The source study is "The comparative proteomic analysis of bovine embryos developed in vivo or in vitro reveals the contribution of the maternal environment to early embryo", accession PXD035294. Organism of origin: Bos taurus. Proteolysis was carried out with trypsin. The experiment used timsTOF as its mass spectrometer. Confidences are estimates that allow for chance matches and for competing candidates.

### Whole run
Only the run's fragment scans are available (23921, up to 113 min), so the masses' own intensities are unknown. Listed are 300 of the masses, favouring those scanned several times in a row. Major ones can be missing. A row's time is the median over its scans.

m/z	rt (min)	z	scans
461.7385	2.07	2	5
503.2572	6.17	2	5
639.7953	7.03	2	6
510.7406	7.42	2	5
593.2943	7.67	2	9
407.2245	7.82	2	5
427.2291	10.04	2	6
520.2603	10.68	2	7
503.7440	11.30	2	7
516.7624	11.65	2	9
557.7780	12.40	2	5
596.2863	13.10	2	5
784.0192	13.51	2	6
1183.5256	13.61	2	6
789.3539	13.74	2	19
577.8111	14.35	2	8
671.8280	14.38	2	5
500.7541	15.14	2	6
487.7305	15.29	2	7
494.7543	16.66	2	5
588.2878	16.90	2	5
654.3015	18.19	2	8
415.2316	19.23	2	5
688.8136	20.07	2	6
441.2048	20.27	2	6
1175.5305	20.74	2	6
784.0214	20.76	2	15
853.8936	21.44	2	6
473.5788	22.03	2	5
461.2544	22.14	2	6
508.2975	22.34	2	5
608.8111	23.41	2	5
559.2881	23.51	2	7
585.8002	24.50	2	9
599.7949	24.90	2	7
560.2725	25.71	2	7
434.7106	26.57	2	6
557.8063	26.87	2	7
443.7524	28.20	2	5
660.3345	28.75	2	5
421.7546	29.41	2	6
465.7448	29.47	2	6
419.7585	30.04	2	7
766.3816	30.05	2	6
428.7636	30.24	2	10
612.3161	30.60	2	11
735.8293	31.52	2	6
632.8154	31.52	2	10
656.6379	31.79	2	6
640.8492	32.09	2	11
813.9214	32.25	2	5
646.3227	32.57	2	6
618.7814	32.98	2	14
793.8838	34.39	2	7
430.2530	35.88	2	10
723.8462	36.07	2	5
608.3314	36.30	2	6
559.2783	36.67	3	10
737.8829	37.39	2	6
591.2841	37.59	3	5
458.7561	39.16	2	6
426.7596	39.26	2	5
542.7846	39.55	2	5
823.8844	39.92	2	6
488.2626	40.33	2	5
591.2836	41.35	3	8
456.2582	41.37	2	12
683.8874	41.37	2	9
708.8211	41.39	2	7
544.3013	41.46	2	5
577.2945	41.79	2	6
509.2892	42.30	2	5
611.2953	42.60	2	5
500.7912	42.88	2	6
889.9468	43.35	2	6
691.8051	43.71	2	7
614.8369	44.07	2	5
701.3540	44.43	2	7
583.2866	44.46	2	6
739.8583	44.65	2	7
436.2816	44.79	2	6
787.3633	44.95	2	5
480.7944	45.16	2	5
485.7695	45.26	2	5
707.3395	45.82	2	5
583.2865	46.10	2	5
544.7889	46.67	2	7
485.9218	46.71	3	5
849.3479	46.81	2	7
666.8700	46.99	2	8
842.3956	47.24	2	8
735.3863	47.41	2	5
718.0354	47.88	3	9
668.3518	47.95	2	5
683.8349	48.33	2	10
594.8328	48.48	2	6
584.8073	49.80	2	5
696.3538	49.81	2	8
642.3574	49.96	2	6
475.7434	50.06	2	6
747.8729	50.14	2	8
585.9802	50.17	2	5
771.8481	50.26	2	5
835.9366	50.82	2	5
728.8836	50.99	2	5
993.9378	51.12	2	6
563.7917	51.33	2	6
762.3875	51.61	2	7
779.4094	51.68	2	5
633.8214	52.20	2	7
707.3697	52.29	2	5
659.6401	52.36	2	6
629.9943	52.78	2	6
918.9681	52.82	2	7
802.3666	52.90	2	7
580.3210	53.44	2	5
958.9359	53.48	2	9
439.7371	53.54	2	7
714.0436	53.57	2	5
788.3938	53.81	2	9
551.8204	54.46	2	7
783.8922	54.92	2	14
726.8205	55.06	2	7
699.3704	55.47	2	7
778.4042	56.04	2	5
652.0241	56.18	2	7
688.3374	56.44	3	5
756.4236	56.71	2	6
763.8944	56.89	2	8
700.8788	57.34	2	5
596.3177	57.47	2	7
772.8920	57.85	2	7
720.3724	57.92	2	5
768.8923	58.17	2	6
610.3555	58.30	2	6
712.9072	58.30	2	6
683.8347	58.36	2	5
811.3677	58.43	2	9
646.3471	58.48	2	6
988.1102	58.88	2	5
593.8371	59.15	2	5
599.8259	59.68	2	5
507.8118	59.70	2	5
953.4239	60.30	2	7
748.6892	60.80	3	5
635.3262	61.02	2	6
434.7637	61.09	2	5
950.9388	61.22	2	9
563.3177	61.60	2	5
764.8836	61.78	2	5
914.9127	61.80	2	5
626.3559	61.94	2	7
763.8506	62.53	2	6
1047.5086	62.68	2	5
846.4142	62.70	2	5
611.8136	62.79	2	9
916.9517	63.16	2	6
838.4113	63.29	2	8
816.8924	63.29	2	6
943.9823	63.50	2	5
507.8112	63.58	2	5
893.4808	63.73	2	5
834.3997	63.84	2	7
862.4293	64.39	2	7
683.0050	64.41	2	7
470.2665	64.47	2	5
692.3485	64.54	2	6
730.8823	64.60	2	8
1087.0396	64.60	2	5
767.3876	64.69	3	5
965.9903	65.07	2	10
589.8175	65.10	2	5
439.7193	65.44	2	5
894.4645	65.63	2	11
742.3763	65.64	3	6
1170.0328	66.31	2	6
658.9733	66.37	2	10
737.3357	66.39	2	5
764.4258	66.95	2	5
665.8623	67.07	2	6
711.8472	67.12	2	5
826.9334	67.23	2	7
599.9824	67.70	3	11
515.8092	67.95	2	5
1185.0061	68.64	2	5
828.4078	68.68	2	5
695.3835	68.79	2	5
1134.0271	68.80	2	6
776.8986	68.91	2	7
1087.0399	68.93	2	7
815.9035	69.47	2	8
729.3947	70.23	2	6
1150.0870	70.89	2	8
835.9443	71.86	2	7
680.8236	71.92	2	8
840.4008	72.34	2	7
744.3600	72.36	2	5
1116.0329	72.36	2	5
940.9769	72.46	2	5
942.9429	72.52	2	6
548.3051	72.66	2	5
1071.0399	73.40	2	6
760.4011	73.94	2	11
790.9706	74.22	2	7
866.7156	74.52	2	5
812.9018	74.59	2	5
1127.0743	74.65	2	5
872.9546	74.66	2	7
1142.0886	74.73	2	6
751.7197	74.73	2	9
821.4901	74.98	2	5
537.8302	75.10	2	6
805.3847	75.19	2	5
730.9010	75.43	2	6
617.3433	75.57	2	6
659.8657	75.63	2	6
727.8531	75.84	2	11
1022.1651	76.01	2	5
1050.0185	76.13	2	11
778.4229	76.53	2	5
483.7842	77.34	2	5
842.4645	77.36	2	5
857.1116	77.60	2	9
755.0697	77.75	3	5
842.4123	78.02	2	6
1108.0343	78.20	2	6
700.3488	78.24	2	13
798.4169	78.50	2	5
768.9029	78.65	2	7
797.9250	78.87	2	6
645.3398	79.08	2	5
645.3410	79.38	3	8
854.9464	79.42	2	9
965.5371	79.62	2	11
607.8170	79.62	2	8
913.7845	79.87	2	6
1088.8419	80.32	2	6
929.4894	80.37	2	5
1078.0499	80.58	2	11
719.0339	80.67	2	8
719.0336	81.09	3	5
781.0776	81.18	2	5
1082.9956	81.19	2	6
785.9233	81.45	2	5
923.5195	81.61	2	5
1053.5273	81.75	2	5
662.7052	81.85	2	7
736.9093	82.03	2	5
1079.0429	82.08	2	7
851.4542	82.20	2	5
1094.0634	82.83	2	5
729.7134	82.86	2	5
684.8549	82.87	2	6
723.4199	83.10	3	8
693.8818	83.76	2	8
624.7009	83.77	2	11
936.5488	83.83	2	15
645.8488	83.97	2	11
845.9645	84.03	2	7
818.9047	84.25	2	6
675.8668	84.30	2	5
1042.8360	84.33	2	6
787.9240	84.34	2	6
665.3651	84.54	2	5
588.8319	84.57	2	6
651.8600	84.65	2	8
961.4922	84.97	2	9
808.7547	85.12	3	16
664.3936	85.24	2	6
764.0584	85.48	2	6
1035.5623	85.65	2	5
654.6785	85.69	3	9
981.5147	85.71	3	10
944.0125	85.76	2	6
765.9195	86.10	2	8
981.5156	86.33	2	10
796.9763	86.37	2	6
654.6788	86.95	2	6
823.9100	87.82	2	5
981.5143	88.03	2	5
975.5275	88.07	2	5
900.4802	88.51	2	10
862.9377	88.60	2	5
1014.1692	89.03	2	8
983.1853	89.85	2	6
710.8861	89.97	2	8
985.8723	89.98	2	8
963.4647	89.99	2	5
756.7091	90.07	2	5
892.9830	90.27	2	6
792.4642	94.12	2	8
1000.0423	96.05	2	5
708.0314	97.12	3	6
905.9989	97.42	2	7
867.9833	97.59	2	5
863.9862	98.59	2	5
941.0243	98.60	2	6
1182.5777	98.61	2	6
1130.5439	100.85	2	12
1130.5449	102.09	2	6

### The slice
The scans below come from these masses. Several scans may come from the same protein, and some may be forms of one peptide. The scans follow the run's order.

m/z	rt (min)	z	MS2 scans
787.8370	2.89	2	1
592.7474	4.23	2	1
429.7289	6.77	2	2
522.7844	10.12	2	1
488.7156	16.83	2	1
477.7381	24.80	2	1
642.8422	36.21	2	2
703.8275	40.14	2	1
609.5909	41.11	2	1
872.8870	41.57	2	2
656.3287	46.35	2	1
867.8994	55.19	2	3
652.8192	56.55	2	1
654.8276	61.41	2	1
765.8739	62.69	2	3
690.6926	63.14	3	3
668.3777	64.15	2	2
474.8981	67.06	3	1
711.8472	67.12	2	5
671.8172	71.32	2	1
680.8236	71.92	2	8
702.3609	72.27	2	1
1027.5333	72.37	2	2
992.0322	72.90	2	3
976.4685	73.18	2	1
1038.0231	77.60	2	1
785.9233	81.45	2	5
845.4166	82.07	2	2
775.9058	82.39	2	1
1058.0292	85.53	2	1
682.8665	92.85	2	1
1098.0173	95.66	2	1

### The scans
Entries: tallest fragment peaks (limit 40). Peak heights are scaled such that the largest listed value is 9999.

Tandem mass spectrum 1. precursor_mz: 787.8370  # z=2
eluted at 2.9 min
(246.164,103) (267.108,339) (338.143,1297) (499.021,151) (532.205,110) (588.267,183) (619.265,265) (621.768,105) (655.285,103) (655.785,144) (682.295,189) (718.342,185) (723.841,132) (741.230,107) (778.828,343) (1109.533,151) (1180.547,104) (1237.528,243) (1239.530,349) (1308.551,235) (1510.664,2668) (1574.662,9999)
Fragment ions:
ion	m/z
y7	718.34
y11	1237.53
y11++	619.27
y12	1308.55
b2	267.11
b3	338.14
p-H2O++	778.83
p	1574.66
Top hit: HEAPM[+15.9949]QM[+15.9949]ASAQDAR
Estimated confidence: low

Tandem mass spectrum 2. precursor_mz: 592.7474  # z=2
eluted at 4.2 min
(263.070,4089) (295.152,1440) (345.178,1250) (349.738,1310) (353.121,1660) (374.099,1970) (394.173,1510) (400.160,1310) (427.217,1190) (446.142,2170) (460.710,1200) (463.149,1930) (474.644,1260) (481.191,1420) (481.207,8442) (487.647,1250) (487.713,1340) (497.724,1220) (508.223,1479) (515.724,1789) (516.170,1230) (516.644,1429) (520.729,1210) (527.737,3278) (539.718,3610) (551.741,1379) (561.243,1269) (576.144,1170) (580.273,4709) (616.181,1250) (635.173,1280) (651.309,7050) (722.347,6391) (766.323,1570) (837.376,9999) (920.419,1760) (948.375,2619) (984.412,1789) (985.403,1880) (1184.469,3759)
Fragment ions:
ion	m/z
y3	394.17
y4	481.21
y5	580.27
y6	651.31
y7	722.35
y8	837.38
y9	984.41
b4	463.15
b5-H2O	516.17
int. M[+15.9949]D	263.07
int. AVSS	345.18
Top hit: AEM[+15.9949]DAAVSSC[+57.0215]K
Estimated confidence: high

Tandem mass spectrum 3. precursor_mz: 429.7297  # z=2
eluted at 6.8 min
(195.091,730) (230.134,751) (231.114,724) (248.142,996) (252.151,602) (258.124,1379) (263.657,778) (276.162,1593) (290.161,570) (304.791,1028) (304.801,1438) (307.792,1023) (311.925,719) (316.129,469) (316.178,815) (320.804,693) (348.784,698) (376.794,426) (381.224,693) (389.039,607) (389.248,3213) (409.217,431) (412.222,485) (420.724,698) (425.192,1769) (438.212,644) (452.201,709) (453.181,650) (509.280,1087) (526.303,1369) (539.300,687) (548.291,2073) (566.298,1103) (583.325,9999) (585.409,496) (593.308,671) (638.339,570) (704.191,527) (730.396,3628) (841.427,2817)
Fragment ions:
ion	m/z
y2	276.16
y3	389.25
y4	526.30
y4++	263.66
y5	583.33
y6	730.40
y4-NH3	509.28
y5-NH3	566.30
b2-H2O	258.12
b3-NH3	316.13
b4-H2O	452.20
b4-NH3	453.18
a2	248.14
p-H2O++	420.72
int. GHLT	409.22
Top hit: QFGHLTR
Estimated confidence: high

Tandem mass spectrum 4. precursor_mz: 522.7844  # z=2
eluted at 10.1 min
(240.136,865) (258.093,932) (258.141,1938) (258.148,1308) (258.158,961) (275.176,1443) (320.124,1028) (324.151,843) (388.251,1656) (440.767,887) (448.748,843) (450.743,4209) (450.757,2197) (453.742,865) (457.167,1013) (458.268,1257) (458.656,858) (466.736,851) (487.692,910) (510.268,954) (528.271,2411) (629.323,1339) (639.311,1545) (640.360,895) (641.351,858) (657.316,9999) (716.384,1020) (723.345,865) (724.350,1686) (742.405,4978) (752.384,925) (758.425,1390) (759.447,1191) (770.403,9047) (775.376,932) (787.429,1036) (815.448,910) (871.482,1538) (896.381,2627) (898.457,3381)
Fragment ions:
ion	m/z
y2	275.18
y3	388.25
y7++	458.27
b4	528.27
b5	657.32
b6	770.40
b7	898.46
y2-NH3	258.15
y6-NH3	742.41
b4-H2O	510.27
b5-H2O	639.31
b6-H2O	752.38
a2	258.16
a5	629.32
Top hit: ERELELQK
Estimated confidence: medium

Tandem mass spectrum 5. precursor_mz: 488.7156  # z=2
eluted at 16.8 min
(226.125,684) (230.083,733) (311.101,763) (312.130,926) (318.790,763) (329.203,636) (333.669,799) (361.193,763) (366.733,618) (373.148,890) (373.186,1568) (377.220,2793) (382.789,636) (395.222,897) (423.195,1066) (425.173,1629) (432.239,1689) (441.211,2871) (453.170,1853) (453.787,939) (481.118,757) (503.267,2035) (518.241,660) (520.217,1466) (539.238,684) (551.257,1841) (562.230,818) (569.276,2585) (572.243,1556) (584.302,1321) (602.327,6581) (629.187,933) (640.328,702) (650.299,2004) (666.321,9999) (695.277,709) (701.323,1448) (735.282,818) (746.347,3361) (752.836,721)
Fragment ions:
ion	m/z
y3	441.21
y4	569.28
y5	666.32
y5++	333.67
b2	311.10
y4-H2O	551.26
y5-CH4SO	602.33
int. M[+15.9949]PQ	373.15
int. PQF	373.19
int. M[+15.9949]PQF	520.22
Top hit: YM[+15.9949]PQFM[+15.9949]K
Estimated confidence: high

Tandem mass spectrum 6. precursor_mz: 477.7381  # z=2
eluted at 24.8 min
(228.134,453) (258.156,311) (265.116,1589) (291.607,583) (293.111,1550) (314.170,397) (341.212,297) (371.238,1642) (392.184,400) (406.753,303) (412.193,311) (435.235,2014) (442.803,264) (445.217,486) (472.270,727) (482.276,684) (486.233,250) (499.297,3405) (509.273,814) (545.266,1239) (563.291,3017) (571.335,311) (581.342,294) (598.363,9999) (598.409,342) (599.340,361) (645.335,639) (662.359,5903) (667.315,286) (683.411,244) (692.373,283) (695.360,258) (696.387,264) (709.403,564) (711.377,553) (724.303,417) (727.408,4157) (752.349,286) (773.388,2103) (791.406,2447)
Fragment ions:
ion	m/z
y3	435.24
y4	563.29
y5	662.36
y6	791.41
b2	293.11
b3	392.18
y2-CH4SO	258.16
y3-CH4SO	371.24
y4-CH4SO	499.30
y5-CH4SO	598.36
y5-NH3	645.34
y6-CH4SO	727.41
y6-H2O	773.39
a2	265.12
Top hit: YEVQLM[+15.9949]R
Estimated confidence: high

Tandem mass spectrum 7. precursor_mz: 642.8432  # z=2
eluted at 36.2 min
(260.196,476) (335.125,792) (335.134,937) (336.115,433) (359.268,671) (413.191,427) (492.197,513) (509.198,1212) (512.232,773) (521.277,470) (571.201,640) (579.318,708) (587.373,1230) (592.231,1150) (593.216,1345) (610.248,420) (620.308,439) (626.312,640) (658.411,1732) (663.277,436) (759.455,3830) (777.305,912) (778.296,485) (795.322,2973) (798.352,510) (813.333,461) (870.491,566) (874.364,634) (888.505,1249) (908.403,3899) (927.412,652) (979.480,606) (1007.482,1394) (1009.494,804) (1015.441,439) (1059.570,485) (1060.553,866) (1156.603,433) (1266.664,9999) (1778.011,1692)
Fragment ions:
ion	m/z
y2	260.20
y3	359.27
y5	587.37
y6	658.41
y7	759.46
y8	888.51
y10	1059.57
y11	1156.60
b8	813.33
y8-H2O	870.49
y10-H2O++	521.28
b5-NH3	509.20
b6-NH3	610.25
b8-H2O	795.32
b9-H2O	908.40
b10-H2O	1007.48
Top hit: QPGNETADIVLK
Estimated confidence: high

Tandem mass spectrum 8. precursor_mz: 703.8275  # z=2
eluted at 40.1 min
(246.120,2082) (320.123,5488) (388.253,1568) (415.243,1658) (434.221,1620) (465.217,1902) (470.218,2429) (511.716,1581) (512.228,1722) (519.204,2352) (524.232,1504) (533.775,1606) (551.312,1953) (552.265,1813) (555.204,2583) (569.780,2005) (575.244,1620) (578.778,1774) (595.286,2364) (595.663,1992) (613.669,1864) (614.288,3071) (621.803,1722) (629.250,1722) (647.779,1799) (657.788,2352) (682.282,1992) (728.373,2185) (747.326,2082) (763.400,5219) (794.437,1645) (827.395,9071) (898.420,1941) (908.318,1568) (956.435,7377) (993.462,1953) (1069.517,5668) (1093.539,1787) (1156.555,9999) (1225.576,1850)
Fragment ions:
ion	m/z
y3	388.25
y4	551.31
y6	827.40
y7	956.44
y8	1069.52
y9	1156.56
y9++	578.78
y10-H2O	1225.58
b3-H2O	320.12
Top hit: YSSLEM[+15.9949]EYLQK
Estimated confidence: high

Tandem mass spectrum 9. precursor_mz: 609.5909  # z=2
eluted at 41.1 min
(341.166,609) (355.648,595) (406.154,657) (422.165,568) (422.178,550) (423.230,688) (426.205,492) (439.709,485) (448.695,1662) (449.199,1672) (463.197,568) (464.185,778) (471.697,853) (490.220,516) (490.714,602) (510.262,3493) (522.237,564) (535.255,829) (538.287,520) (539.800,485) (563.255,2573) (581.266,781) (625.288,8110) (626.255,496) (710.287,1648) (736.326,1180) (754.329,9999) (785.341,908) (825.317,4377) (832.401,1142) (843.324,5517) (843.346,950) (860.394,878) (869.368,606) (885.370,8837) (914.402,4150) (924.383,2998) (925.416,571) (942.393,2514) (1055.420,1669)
Fragment ions: none made
Top hit: no confident match

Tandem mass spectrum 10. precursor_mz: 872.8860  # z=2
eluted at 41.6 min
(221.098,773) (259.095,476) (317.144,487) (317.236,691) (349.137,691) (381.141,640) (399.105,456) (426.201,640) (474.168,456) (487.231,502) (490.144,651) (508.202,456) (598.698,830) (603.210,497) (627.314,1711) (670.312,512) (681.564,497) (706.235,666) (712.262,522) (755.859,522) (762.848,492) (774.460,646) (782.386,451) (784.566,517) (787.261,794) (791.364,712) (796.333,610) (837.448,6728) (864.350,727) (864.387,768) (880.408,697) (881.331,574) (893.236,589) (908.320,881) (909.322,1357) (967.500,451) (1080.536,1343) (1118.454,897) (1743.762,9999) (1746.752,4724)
Fragment ions:
ion	m/z
y5	627.31
y7	837.45
y9	1080.54
y13++	762.85
y14++	791.36
b8	908.32
b10	1118.45
p-NH3++	864.39
Top hit: YGGEEEDQPIYM[+15.9949]AVK
Estimated confidence: fairly high

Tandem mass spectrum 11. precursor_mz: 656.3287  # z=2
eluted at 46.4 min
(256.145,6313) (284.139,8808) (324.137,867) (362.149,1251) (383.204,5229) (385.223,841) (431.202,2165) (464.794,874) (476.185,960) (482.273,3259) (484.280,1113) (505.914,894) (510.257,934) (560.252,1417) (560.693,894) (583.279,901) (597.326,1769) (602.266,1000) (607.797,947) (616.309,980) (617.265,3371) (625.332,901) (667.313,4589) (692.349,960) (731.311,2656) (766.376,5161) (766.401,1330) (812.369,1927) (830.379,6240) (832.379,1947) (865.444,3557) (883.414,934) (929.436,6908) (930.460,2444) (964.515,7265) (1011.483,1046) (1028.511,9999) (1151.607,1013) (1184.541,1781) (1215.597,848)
Fragment ions:
ion	m/z
y3	431.20
y4	560.25
y5	617.27
y6	731.31
y7	830.38
y8	929.44
y9	1028.51
y10++	607.80
b2	284.14
b3	383.20
b4	482.27
b10++	583.28
y6-CH4SO	667.31
y7-CH4SO	766.38
y7-H2O	812.37
y8-CH4SO	865.44
y9-CH4SO	964.52
y9-NH3	1011.48
a2	256.15
int. WVV	385.22
Top hit: PWVVVNGEHM[+15.9949]K
Estimated confidence: fairly high

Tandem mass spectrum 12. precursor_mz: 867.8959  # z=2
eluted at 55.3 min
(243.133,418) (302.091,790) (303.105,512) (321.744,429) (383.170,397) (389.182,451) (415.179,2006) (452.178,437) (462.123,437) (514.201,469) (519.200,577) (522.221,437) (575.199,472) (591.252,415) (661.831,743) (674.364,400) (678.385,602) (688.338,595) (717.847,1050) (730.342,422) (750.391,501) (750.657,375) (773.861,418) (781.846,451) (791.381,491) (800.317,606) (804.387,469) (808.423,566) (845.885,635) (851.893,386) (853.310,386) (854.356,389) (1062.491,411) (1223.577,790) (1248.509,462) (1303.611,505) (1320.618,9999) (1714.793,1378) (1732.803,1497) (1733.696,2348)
Fragment ions:
ion	m/z
y6	678.39
y10	1223.58
y11	1320.62
b3	302.09
b4	415.18
b7	800.32
y11-NH3	1303.61
int. EL	243.13
Top hit: GDELPC[+57.0215]QQEEAFLAK
Estimated confidence: fairly high

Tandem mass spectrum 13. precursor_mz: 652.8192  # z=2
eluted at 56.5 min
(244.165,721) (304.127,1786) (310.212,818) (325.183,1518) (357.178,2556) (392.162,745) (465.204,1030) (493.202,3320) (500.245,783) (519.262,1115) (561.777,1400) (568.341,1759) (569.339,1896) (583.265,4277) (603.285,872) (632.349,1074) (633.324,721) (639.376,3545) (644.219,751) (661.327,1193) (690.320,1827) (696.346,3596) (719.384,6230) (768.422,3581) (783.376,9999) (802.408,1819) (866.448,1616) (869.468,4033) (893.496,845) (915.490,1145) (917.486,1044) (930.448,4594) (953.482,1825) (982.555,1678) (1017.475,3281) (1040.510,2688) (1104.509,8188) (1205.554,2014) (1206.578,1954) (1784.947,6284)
Fragment ions:
ion	m/z
y4	583.27
y5	696.35
y6	783.38
y7	930.45
y8	1017.48
y9	1104.51
y10	1205.55
y10++	603.29
y4-CH4SO	519.26
y5-CH4SO	632.35
y6-CH4SO	719.38
y7-CH4SO	866.45
y8-CH4SO	953.48
y9-CH4SO	1040.51
b4-H2O	357.18
Top hit: VTSSFSLNM[+15.9949]FR
Estimated confidence: high
Probably co-isolated: VAPEEHPVLLTEAPLNPK, charge 3, m/z 652.02; its peaks: y2 244.17, y5 568.34, y6 639.38, y7 768.42, y8 869.47, y9 982.56

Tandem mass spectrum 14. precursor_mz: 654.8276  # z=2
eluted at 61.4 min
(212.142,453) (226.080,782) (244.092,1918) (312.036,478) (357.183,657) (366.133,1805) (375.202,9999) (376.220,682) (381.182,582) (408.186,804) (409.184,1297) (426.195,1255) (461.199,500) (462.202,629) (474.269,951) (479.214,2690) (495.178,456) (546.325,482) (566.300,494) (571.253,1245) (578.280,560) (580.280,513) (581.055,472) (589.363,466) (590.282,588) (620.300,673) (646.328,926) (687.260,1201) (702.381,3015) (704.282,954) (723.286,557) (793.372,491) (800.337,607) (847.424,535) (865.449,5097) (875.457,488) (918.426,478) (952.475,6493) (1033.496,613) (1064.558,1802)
Fragment ions:
ion	m/z
y3	375.20
y4	474.27
y6	702.38
y7	865.45
y8	952.48
b2	244.09
b3	357.18
y7-H2O	847.42
b2-H2O	226.08
b4-H2O	426.20
b6-H2O	704.28
p-NH3++	646.33
int. LSYD	479.21
Top hit: ENLSYDLVPMK
Estimated confidence: high

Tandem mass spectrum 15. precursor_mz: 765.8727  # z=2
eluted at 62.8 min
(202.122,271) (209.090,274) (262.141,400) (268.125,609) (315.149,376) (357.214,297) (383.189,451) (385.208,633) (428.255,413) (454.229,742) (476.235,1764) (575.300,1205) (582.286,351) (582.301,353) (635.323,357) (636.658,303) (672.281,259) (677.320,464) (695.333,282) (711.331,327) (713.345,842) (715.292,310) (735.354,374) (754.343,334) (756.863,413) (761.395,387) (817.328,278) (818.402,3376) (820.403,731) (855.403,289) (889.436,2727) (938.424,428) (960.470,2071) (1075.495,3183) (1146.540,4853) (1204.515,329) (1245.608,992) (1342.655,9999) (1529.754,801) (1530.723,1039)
Fragment ions:
ion	m/z
y2	262.14
y4	476.24
y5	575.30
y6	761.40
y7	818.40
y8	889.44
y9	960.47
y10	1075.50
y11	1146.54
y12	1245.61
y13	1342.66
b4	385.21
b8	713.35
b3-H2O	268.13
b8-H2O	695.33
b10-H2O	938.42
a4	357.21
p-H2O++	756.86
int. PVAD	383.19
int. PVADA	454.23
Top hit: TSPVADAAGWVDVDK
Estimated confidence: high

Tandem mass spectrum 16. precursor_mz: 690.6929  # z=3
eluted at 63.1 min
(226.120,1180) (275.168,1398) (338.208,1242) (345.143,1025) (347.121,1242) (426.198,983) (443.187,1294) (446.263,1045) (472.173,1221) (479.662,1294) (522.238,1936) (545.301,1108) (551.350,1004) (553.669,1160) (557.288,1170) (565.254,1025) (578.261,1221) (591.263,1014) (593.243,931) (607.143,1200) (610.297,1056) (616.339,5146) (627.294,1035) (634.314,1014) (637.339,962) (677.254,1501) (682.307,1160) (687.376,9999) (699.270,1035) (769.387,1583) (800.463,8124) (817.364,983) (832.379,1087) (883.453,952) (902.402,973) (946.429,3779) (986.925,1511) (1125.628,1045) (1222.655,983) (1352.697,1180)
Fragment ions:
ion	m/z
y4	545.30
y5	616.34
y6	687.38
y7	800.46
b5	557.29
b7	832.38
b8	946.43
Top hit: LTDQVM[+15.9949]QNPQVLAALQER
Estimated confidence: fairly high

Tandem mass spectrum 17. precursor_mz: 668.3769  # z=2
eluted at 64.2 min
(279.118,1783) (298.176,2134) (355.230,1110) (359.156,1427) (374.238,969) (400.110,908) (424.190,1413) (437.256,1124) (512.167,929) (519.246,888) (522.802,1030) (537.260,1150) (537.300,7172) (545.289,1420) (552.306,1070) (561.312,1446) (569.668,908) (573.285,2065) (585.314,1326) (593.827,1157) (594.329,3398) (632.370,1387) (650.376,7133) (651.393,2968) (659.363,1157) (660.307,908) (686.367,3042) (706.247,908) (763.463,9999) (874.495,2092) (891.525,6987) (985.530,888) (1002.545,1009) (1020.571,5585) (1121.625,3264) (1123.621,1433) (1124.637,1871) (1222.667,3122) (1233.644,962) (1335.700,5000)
Fragment ions:
ion	m/z
y3	374.24
y4	537.30
y5	650.38
y6	763.46
y7	891.53
y8	1020.57
y9	1121.63
y9++	561.31
y10	1222.67
b5	573.29
b6	686.37
y7-NH3	874.50
y8-H2O	1002.55
y9-H2O++	552.31
b3-H2O	298.18
a5	545.29
p-H2O++	659.36
int. QIL	355.23
int. TEQ	359.16
Top hit: LTTEQILYNIK
Estimated confidence: high

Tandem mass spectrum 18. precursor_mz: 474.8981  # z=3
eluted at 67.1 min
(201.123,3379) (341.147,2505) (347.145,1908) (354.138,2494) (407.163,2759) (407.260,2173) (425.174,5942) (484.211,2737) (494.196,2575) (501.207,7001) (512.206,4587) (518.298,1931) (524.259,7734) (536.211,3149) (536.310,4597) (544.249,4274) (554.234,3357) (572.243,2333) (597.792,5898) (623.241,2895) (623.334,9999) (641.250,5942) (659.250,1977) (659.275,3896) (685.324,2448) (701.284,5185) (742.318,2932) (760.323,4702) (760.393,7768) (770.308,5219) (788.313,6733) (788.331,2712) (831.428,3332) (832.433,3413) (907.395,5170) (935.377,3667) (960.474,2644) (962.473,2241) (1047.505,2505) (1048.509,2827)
Fragment ions:
ion	m/z
y3	407.26
y4	536.31
y5	623.33
y6	760.39
y7	831.43
y8	960.47
y9	1047.51
y9++	524.26
y10++	597.79
y4-H2O	518.30
a2	201.12
int. HSE	354.14
int. SEAH	425.17
int. HSEF	501.21
y7 13C	832.43
y9 13C	1048.51
Top hit: DLFSEAHSEFLK
Estimated confidence: high

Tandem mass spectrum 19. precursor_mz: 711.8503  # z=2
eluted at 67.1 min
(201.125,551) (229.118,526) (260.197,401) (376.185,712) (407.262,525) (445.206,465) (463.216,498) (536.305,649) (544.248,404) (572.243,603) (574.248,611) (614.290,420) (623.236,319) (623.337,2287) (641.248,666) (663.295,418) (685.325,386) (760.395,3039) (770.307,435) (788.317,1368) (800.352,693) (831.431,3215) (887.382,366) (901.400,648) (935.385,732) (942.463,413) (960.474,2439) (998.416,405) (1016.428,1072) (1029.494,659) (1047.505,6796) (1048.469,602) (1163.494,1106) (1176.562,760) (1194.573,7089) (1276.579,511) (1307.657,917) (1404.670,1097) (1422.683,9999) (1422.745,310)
Same neutral mass as scan 18, in a different charge state and at about the same time. The peaks in common include scan 18's y3, y4, y5, y6, y7, y8 and y9.
Fragment ions:
ion	m/z
y2	260.20
y3	407.26
y4	536.31
y5	623.34
y6	760.40
y7	831.43
y8	960.47
y9	1047.51
y10	1194.57
y11	1307.66
b2	229.12
b3	376.19
b4	463.22
b6	663.30
b7	800.35
b8	887.38
b9	1016.43
b10	1163.49
b11	1276.58
y8-H2O	942.46
y9-H2O	1029.49
y10-H2O	1176.56
b4-H2O	445.21
b5-H2O	574.25
b9-H2O	998.42
a2	201.13
p	1422.68
Top hit: DLFSEAHSEFLK
Estimated confidence: high

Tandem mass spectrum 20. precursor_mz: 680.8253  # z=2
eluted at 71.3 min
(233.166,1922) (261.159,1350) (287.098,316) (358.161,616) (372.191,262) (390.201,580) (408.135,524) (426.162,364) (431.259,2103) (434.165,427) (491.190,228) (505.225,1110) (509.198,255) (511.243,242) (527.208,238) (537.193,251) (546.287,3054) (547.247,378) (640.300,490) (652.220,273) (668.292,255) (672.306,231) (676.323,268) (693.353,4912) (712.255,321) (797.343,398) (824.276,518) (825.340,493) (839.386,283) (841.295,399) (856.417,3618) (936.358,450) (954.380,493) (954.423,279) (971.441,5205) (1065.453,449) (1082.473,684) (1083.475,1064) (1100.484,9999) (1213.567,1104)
Fragment ions:
ion	m/z
y4	431.26
y5	546.29
y6	693.35
y7	856.42
y8	971.44
y9	1100.48
y10	1213.57
b2	261.16
b3	390.20
b4	505.23
b5	668.29
y6-NH3	676.32
y7-NH3	839.39
y8-NH3	954.42
y9-H2O	1082.47
b3-H2O	372.19
b6-H2O	797.34
a2	233.17
p-NH3++	672.31
int. DGN	287.10
int. LED	358.16
int. EDY	408.14
int. DYF	426.16
int. FDGN	434.17
Top hit: FLEDYFDGNLK
Estimated confidence: high

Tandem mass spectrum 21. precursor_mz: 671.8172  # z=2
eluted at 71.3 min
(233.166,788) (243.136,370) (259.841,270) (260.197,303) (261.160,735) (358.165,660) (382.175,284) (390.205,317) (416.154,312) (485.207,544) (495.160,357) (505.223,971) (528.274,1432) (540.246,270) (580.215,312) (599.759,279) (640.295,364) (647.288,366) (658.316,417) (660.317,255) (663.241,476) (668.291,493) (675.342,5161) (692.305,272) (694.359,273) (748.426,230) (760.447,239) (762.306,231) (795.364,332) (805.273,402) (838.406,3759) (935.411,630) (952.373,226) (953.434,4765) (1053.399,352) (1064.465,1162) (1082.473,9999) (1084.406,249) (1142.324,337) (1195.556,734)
Relative to scan 20, this peptide measures about 18.02 Da lighter. Shared peaks include scan 20's b2, b3, b4 and b5. Moved by the same mass: that scan's y5 to 528.27, y6 to 675.34, y7 to 838.41, y8 to 953.43, y9 to 1082.47.
Fragment ions:
ion	m/z
y2	260.20
y5	528.27
y6	675.34
y7	838.41
y8	953.43
y9	1082.47
y10	1195.56
b2	261.16
b3	390.21
b4	505.22
b5	668.29
y6-NH3	658.32
y8-H2O	935.41
y9-H2O	1064.47
a2	233.17
a5	640.30
int. FD[-18.0106]GN	416.15
Top hit: FLEDYFD[-18.0106]GNLK
Estimated confidence: fairly high

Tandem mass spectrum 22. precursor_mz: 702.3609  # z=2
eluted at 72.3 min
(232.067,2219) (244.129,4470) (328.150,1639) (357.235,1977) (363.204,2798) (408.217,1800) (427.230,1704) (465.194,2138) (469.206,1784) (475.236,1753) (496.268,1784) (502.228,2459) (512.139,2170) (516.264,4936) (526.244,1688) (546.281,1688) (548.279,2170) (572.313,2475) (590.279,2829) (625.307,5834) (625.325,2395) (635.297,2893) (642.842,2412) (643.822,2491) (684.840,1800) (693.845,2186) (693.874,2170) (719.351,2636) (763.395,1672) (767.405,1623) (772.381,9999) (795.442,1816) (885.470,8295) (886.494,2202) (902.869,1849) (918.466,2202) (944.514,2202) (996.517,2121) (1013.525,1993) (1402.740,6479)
Fragment ions:
ion	m/z
y4	526.24
y5	625.33
y6	772.38
y7	885.47
y8	1013.53
b3	244.13
y8-NH3	996.52
y11-H2O++	643.82
b5-NH3	502.23
p-NH3++	693.85
Top hit: VGSFQLFVESYK
Estimated confidence: high

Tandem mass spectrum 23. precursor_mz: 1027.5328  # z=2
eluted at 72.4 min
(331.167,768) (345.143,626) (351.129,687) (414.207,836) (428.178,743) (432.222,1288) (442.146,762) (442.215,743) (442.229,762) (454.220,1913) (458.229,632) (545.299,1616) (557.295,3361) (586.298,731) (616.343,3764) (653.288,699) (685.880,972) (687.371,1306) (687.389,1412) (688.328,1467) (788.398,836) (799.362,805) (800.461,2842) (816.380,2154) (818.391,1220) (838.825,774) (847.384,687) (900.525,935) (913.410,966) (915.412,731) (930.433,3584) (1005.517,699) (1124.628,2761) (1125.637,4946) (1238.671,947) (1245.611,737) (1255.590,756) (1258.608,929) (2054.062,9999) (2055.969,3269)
Relative to scan 16, the neutral mass is about 16.01 Da lighter. Shared peaks include scan 16's b5, y4, y5, y6 and y7. Shifted by that mass: scan 16's b7 to 816.38, b8 to 930.43.
Fragment ions:
ion	m/z
y3	432.22
y4	545.30
y5	616.34
y6	687.37
y7	800.46
y10	1124.63
y11	1238.67
b4	458.23
b5	557.30
b6	688.33
b7	816.38
b8	930.43
y3-H2O	414.21
b7-NH3	799.36
b8-NH3	913.41
a7	788.40
p	2054.06
int. ALQE	442.23
Top hit: LTDQVMQNPQVLAALQER
Estimated confidence: high

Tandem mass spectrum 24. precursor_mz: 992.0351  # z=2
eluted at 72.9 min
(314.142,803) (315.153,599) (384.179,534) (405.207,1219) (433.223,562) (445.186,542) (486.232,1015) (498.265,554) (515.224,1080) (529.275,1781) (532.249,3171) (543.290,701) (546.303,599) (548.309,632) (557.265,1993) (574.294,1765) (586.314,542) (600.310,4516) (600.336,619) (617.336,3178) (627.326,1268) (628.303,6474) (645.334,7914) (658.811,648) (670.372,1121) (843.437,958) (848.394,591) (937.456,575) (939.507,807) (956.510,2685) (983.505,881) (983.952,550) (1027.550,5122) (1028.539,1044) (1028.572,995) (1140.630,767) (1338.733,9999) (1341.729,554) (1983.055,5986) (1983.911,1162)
Fragment ions:
ion	m/z
y3	405.21
y9	1027.55
y10	1140.63
y12	1338.73
b6	532.25
b7	645.33
b9	843.44
b10	956.51
y5-NH3	600.34
b6-NH3	515.22
b7-H2O	627.33
b7-NH3	628.30
a7	617.34
p	1983.06
int. GQQ	314.14
Top hit: FAAANGIPTIPGQQLVTER
Estimated confidence: fairly high

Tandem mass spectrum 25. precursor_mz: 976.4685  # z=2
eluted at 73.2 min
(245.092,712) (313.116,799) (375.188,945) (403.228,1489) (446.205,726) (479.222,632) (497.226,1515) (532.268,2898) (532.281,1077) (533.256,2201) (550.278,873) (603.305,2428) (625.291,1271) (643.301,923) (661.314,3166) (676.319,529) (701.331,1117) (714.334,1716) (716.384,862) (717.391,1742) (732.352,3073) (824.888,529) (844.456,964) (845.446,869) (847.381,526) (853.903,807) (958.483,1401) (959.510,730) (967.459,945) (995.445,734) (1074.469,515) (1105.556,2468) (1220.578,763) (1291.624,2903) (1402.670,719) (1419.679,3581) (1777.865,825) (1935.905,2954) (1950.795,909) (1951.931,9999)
Fragment ions:
ion	m/z
y3	403.23
y4	532.27
y5	603.31
y6	716.38
y7	844.46
y8	958.48
y9	1105.56
y10	1220.58
y11	1291.62
y12	1419.68
y16	1777.87
b4	375.19
b6	533.26
b7	661.31
b8	732.35
b9	847.38
y12-H2O++	701.33
b7-H2O	643.30
b8-H2O	714.33
b14-H2O	1402.67
p-H2O++	967.46
p	1951.93
Top hit: SSLSSAQADFNQLAELDR
Estimated confidence: high

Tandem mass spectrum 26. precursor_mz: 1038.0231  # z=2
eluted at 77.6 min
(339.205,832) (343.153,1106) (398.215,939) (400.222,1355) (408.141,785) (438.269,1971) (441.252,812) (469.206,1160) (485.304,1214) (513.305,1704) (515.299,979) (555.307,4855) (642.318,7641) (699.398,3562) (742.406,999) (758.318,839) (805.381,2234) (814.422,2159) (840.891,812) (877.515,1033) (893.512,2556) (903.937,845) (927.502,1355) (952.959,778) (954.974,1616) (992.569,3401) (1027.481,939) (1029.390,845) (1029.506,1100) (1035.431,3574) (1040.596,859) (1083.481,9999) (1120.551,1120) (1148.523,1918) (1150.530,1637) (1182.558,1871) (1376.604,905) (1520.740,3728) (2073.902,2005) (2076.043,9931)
Fragment ions:
ion	m/z
y6	642.32
y7	805.38
y9	1035.43
y10	1148.52
y17++	952.96
b4	400.22
b5	513.31
b7	699.40
b8	814.42
b9	927.50
b10	1040.60
a5	485.30
p-NH3++	1029.51
Top hit: AVTQISVDLLDDYPASDPR
Estimated confidence: high

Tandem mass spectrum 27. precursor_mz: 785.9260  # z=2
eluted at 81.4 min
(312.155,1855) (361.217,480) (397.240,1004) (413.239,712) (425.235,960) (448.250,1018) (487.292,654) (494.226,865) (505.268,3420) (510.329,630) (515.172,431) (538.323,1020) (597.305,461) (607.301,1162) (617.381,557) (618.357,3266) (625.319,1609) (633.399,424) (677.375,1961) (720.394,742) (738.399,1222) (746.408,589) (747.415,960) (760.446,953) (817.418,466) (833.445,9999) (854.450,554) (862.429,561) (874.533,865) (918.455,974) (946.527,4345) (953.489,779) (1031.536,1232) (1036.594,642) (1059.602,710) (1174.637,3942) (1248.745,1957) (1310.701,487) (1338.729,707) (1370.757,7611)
Fragment ions:
ion	m/z
y3	361.22
y4	448.25
y5	505.27
y6	618.36
y7	746.41
y8	833.45
y9	946.53
y10	1059.60
y11	1174.64
y13	1370.76
b6	625.32
b7	738.40
b9	953.49
y13-NH3++	677.38
b5-H2O	494.23
b6-H2O	607.30
b7-H2O	720.39
int. PVD	312.16
int. PVDL	425.24
int. PVDLL	538.32
Top hit: EAPVDLLSQIGSSVR
Estimated confidence: high

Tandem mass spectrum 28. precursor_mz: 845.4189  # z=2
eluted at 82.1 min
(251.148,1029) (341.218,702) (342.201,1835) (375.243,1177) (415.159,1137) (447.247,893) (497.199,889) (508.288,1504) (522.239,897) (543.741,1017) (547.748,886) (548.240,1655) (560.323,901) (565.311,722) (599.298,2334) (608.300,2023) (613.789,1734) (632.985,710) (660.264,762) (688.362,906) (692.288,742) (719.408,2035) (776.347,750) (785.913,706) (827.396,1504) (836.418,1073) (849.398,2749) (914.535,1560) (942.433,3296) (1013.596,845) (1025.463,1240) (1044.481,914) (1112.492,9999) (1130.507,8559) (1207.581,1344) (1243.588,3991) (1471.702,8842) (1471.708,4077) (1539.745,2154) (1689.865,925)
Fragment ions:
ion	m/z
y4	447.25
y5	560.32
b2	251.15
b5	508.29
b8	827.40
b9	942.43
b10++	522.24
b11	1130.51
b12	1243.59
b14	1471.71
b10-H2O	1025.46
b11-H2O	1112.49
p-H2O++	836.42
int. IID	342.20
Top hit: LHSGIDFGDTSIIDLS
Estimated confidence: high

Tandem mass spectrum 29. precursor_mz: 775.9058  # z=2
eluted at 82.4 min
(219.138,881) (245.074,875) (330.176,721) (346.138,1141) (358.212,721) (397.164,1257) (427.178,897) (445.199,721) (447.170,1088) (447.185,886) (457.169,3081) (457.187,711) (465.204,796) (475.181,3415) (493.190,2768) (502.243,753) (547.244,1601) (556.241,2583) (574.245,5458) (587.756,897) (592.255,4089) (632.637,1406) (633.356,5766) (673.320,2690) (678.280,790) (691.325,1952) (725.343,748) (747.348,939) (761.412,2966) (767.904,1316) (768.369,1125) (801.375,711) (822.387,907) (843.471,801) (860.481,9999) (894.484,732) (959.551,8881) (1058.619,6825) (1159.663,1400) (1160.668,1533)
Fragment ions:
ion	m/z
y5	633.36
y6	761.41
y7	860.48
y8	959.55
y9	1058.62
y10	1159.66
b2	245.07
b4	493.19
b5	592.26
b6	691.33
b4-H2O	475.18
b5-H2O	574.25
b6-H2O	673.32
int. PFL	358.21
y10 13C	1160.67
Top hit: EDFTVVVQPFLEK
Estimated confidence: high

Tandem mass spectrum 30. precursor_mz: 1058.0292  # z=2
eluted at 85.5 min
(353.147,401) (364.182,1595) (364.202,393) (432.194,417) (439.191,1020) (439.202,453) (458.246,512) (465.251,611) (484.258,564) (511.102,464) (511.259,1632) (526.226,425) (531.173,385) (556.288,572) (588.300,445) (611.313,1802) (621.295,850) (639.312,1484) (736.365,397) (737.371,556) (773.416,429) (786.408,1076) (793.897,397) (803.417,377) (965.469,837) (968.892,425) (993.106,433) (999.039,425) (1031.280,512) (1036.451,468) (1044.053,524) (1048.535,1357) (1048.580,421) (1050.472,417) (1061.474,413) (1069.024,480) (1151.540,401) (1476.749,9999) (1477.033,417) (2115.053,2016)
Fragment ions:
ion	m/z
y7	786.41
y9	1048.54
y13	1476.75
b3	364.18
b4	511.26
b5	639.31
b6	736.37
y5-NH3	611.31
y14-H2O++	793.90
b5-H2O	621.30
p	2115.05
Top hit: SIYFQPPSFYVSAQDLPR
Estimated confidence: fairly high

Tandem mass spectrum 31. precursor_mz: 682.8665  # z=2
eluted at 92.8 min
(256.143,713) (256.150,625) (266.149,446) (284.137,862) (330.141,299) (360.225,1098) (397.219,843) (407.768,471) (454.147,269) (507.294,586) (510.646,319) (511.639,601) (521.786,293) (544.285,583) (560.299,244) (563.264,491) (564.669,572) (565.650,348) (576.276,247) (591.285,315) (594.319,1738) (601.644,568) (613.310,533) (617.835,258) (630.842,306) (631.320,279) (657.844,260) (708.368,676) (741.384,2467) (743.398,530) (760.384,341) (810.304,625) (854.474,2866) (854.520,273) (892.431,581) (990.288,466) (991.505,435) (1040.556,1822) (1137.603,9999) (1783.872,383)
Fragment ions:
ion	m/z
y3	360.23
y4	507.29
y5	594.32
y6	741.38
y7	854.47
y8	1040.56
y9	1137.60
y9-H2O++	560.30
int. PW-CO	256.14
int. PW	284.14
int. LPW	397.22
int. PWLFS	631.32
Top hit: NLPWLFSFNVK
Estimated confidence: high

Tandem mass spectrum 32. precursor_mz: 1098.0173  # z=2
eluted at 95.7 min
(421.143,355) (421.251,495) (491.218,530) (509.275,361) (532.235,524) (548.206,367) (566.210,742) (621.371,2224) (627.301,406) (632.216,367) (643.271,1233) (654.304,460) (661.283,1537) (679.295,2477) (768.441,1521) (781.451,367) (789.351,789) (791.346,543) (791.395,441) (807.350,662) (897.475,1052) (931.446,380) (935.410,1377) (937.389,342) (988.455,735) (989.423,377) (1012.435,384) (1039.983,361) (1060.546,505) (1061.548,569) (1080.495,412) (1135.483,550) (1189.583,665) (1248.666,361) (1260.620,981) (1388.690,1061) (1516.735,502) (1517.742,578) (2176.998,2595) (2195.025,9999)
Fragment ions:
ion	m/z
y3	421.25
y5	621.37
y6	768.44
y7	897.48
y8	1060.55
y9	1189.58
y10	1260.62
y11	1388.69
y12	1516.74
b5	566.21
b6	679.30
b7	807.35
b8	935.41
b10	1135.48
b5-H2O	548.21
b6-H2O	661.28
b7-H2O	789.35
b9-H2O	988.46
b9-NH3	989.42
p	2195.03
y8 13C	1061.55
y12 13C	1517.74
Top hit: ESTM[+15.9949]TLQQAEYEFLSFVR
Estimated confidence: high

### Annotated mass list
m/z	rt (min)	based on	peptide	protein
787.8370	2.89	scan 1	HEAPM[+15.9949]QM[+15.9949]ASAQDAR (uncertain)	RAB3C, if the peptide is right
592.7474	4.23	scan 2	AEM[+15.9949]DAAVSSC[+57.0215]K	ALDH6A1
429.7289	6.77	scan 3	QFGHLTR	UQCRQ
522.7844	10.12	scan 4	ERELELQK (uncertain)	SPTAN1, if the peptide is right
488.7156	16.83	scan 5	YM[+15.9949]PQFM[+15.9949]K	REXO2
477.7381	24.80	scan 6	YEVQLM[+15.9949]R	LAMP1
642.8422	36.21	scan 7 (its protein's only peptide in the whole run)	QPGNETADIVLK	VBP1 (rests on one peptide)
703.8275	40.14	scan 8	YSSLEM[+15.9949]EYLQK	NUP133
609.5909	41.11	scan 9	unlabelled	-
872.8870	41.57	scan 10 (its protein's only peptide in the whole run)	YGGEEEDQPIYM[+15.9949]AVK	NENF (rests on one peptide)
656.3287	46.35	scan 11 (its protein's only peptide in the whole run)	PWVVVNGEHM[+15.9949]K	IFI30 (rests on one peptide)
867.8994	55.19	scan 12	GDELPC[+57.0215]QQEEAFLAK	NBR1
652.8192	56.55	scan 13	VTSSFSLNM[+15.9949]FR	LAMP1
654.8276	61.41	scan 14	ENLSYDLVPMK	HSPH1
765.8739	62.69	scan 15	TSPVADAAGWVDVDK	SQOR
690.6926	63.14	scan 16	LTDQVM[+15.9949]QNPQVLAALQER	NAP1L4
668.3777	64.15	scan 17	LTTEQILYNIK	AKIRIN2
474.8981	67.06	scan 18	DLFSEAHSEFLK	PDIA3
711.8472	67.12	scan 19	DLFSEAHSEFLK	PDIA3
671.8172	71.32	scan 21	FLEDYFD[-18.0106]GNLK	PDIA3
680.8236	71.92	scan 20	FLEDYFDGNLK	PDIA3
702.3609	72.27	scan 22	VGSFQLFVESYK	PI4K2A
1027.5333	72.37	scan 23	LTDQVMQNPQVLAALQER	NAP1L4
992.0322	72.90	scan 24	FAAANGIPTIPGQQLVTER	ASRGL1
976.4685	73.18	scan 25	SSLSSAQADFNQLAELDR	SPTAN1
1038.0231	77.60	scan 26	AVTQISVDLLDDYPASDPR	NUP133
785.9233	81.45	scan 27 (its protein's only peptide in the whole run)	EAPVDLLSQIGSSVR	TMEM109 (rests on one peptide)
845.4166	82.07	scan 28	LHSGIDFGDTSIIDLS	ASRGL1
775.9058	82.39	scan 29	EDFTVVVQPFLEK	PLB1
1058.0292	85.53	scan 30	SIYFQPPSFYVSAQDLPR	AIFM1
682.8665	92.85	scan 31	NLPWLFSFNVK	EPB41L2
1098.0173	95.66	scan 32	ESTM[+15.9949]TLQQAEYEFLSFVR	REXO2

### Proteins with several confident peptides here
- Scans 5 and 32: 2 peptides of Oligoribonuclease, mitochondrial (REXO2, A2VE52). These scans cover residues 112-129 and 154-160 of its 237 residues.
- Scans 6 and 13: 2 peptides of Lysosome-associated membrane glycoprotein 1 (LAMP1, Q05204). These scans cover residues 107-113 and 338-348 of its 409 residues.
- Scans 8 and 26: 2 peptides of Nuclear pore complex protein Nup133 (NUP133, F1MM55). These scans cover residues 560-578 and 851-861 of its 1175 residues.
- Scans 18, 19, 20 and 21: 2 peptides of Protein disulfide-isomerase A3 (PDIA3, P38657). These scans cover residues 162-173 and 352-362 of its 505 residues.
- Scans 24 and 28: 2 peptides of Isoaspartyl peptidase/L-asparaginase (ASRGL1, Q32LE5). These scans cover residues 125-143 and 293-308 of its 308 residues.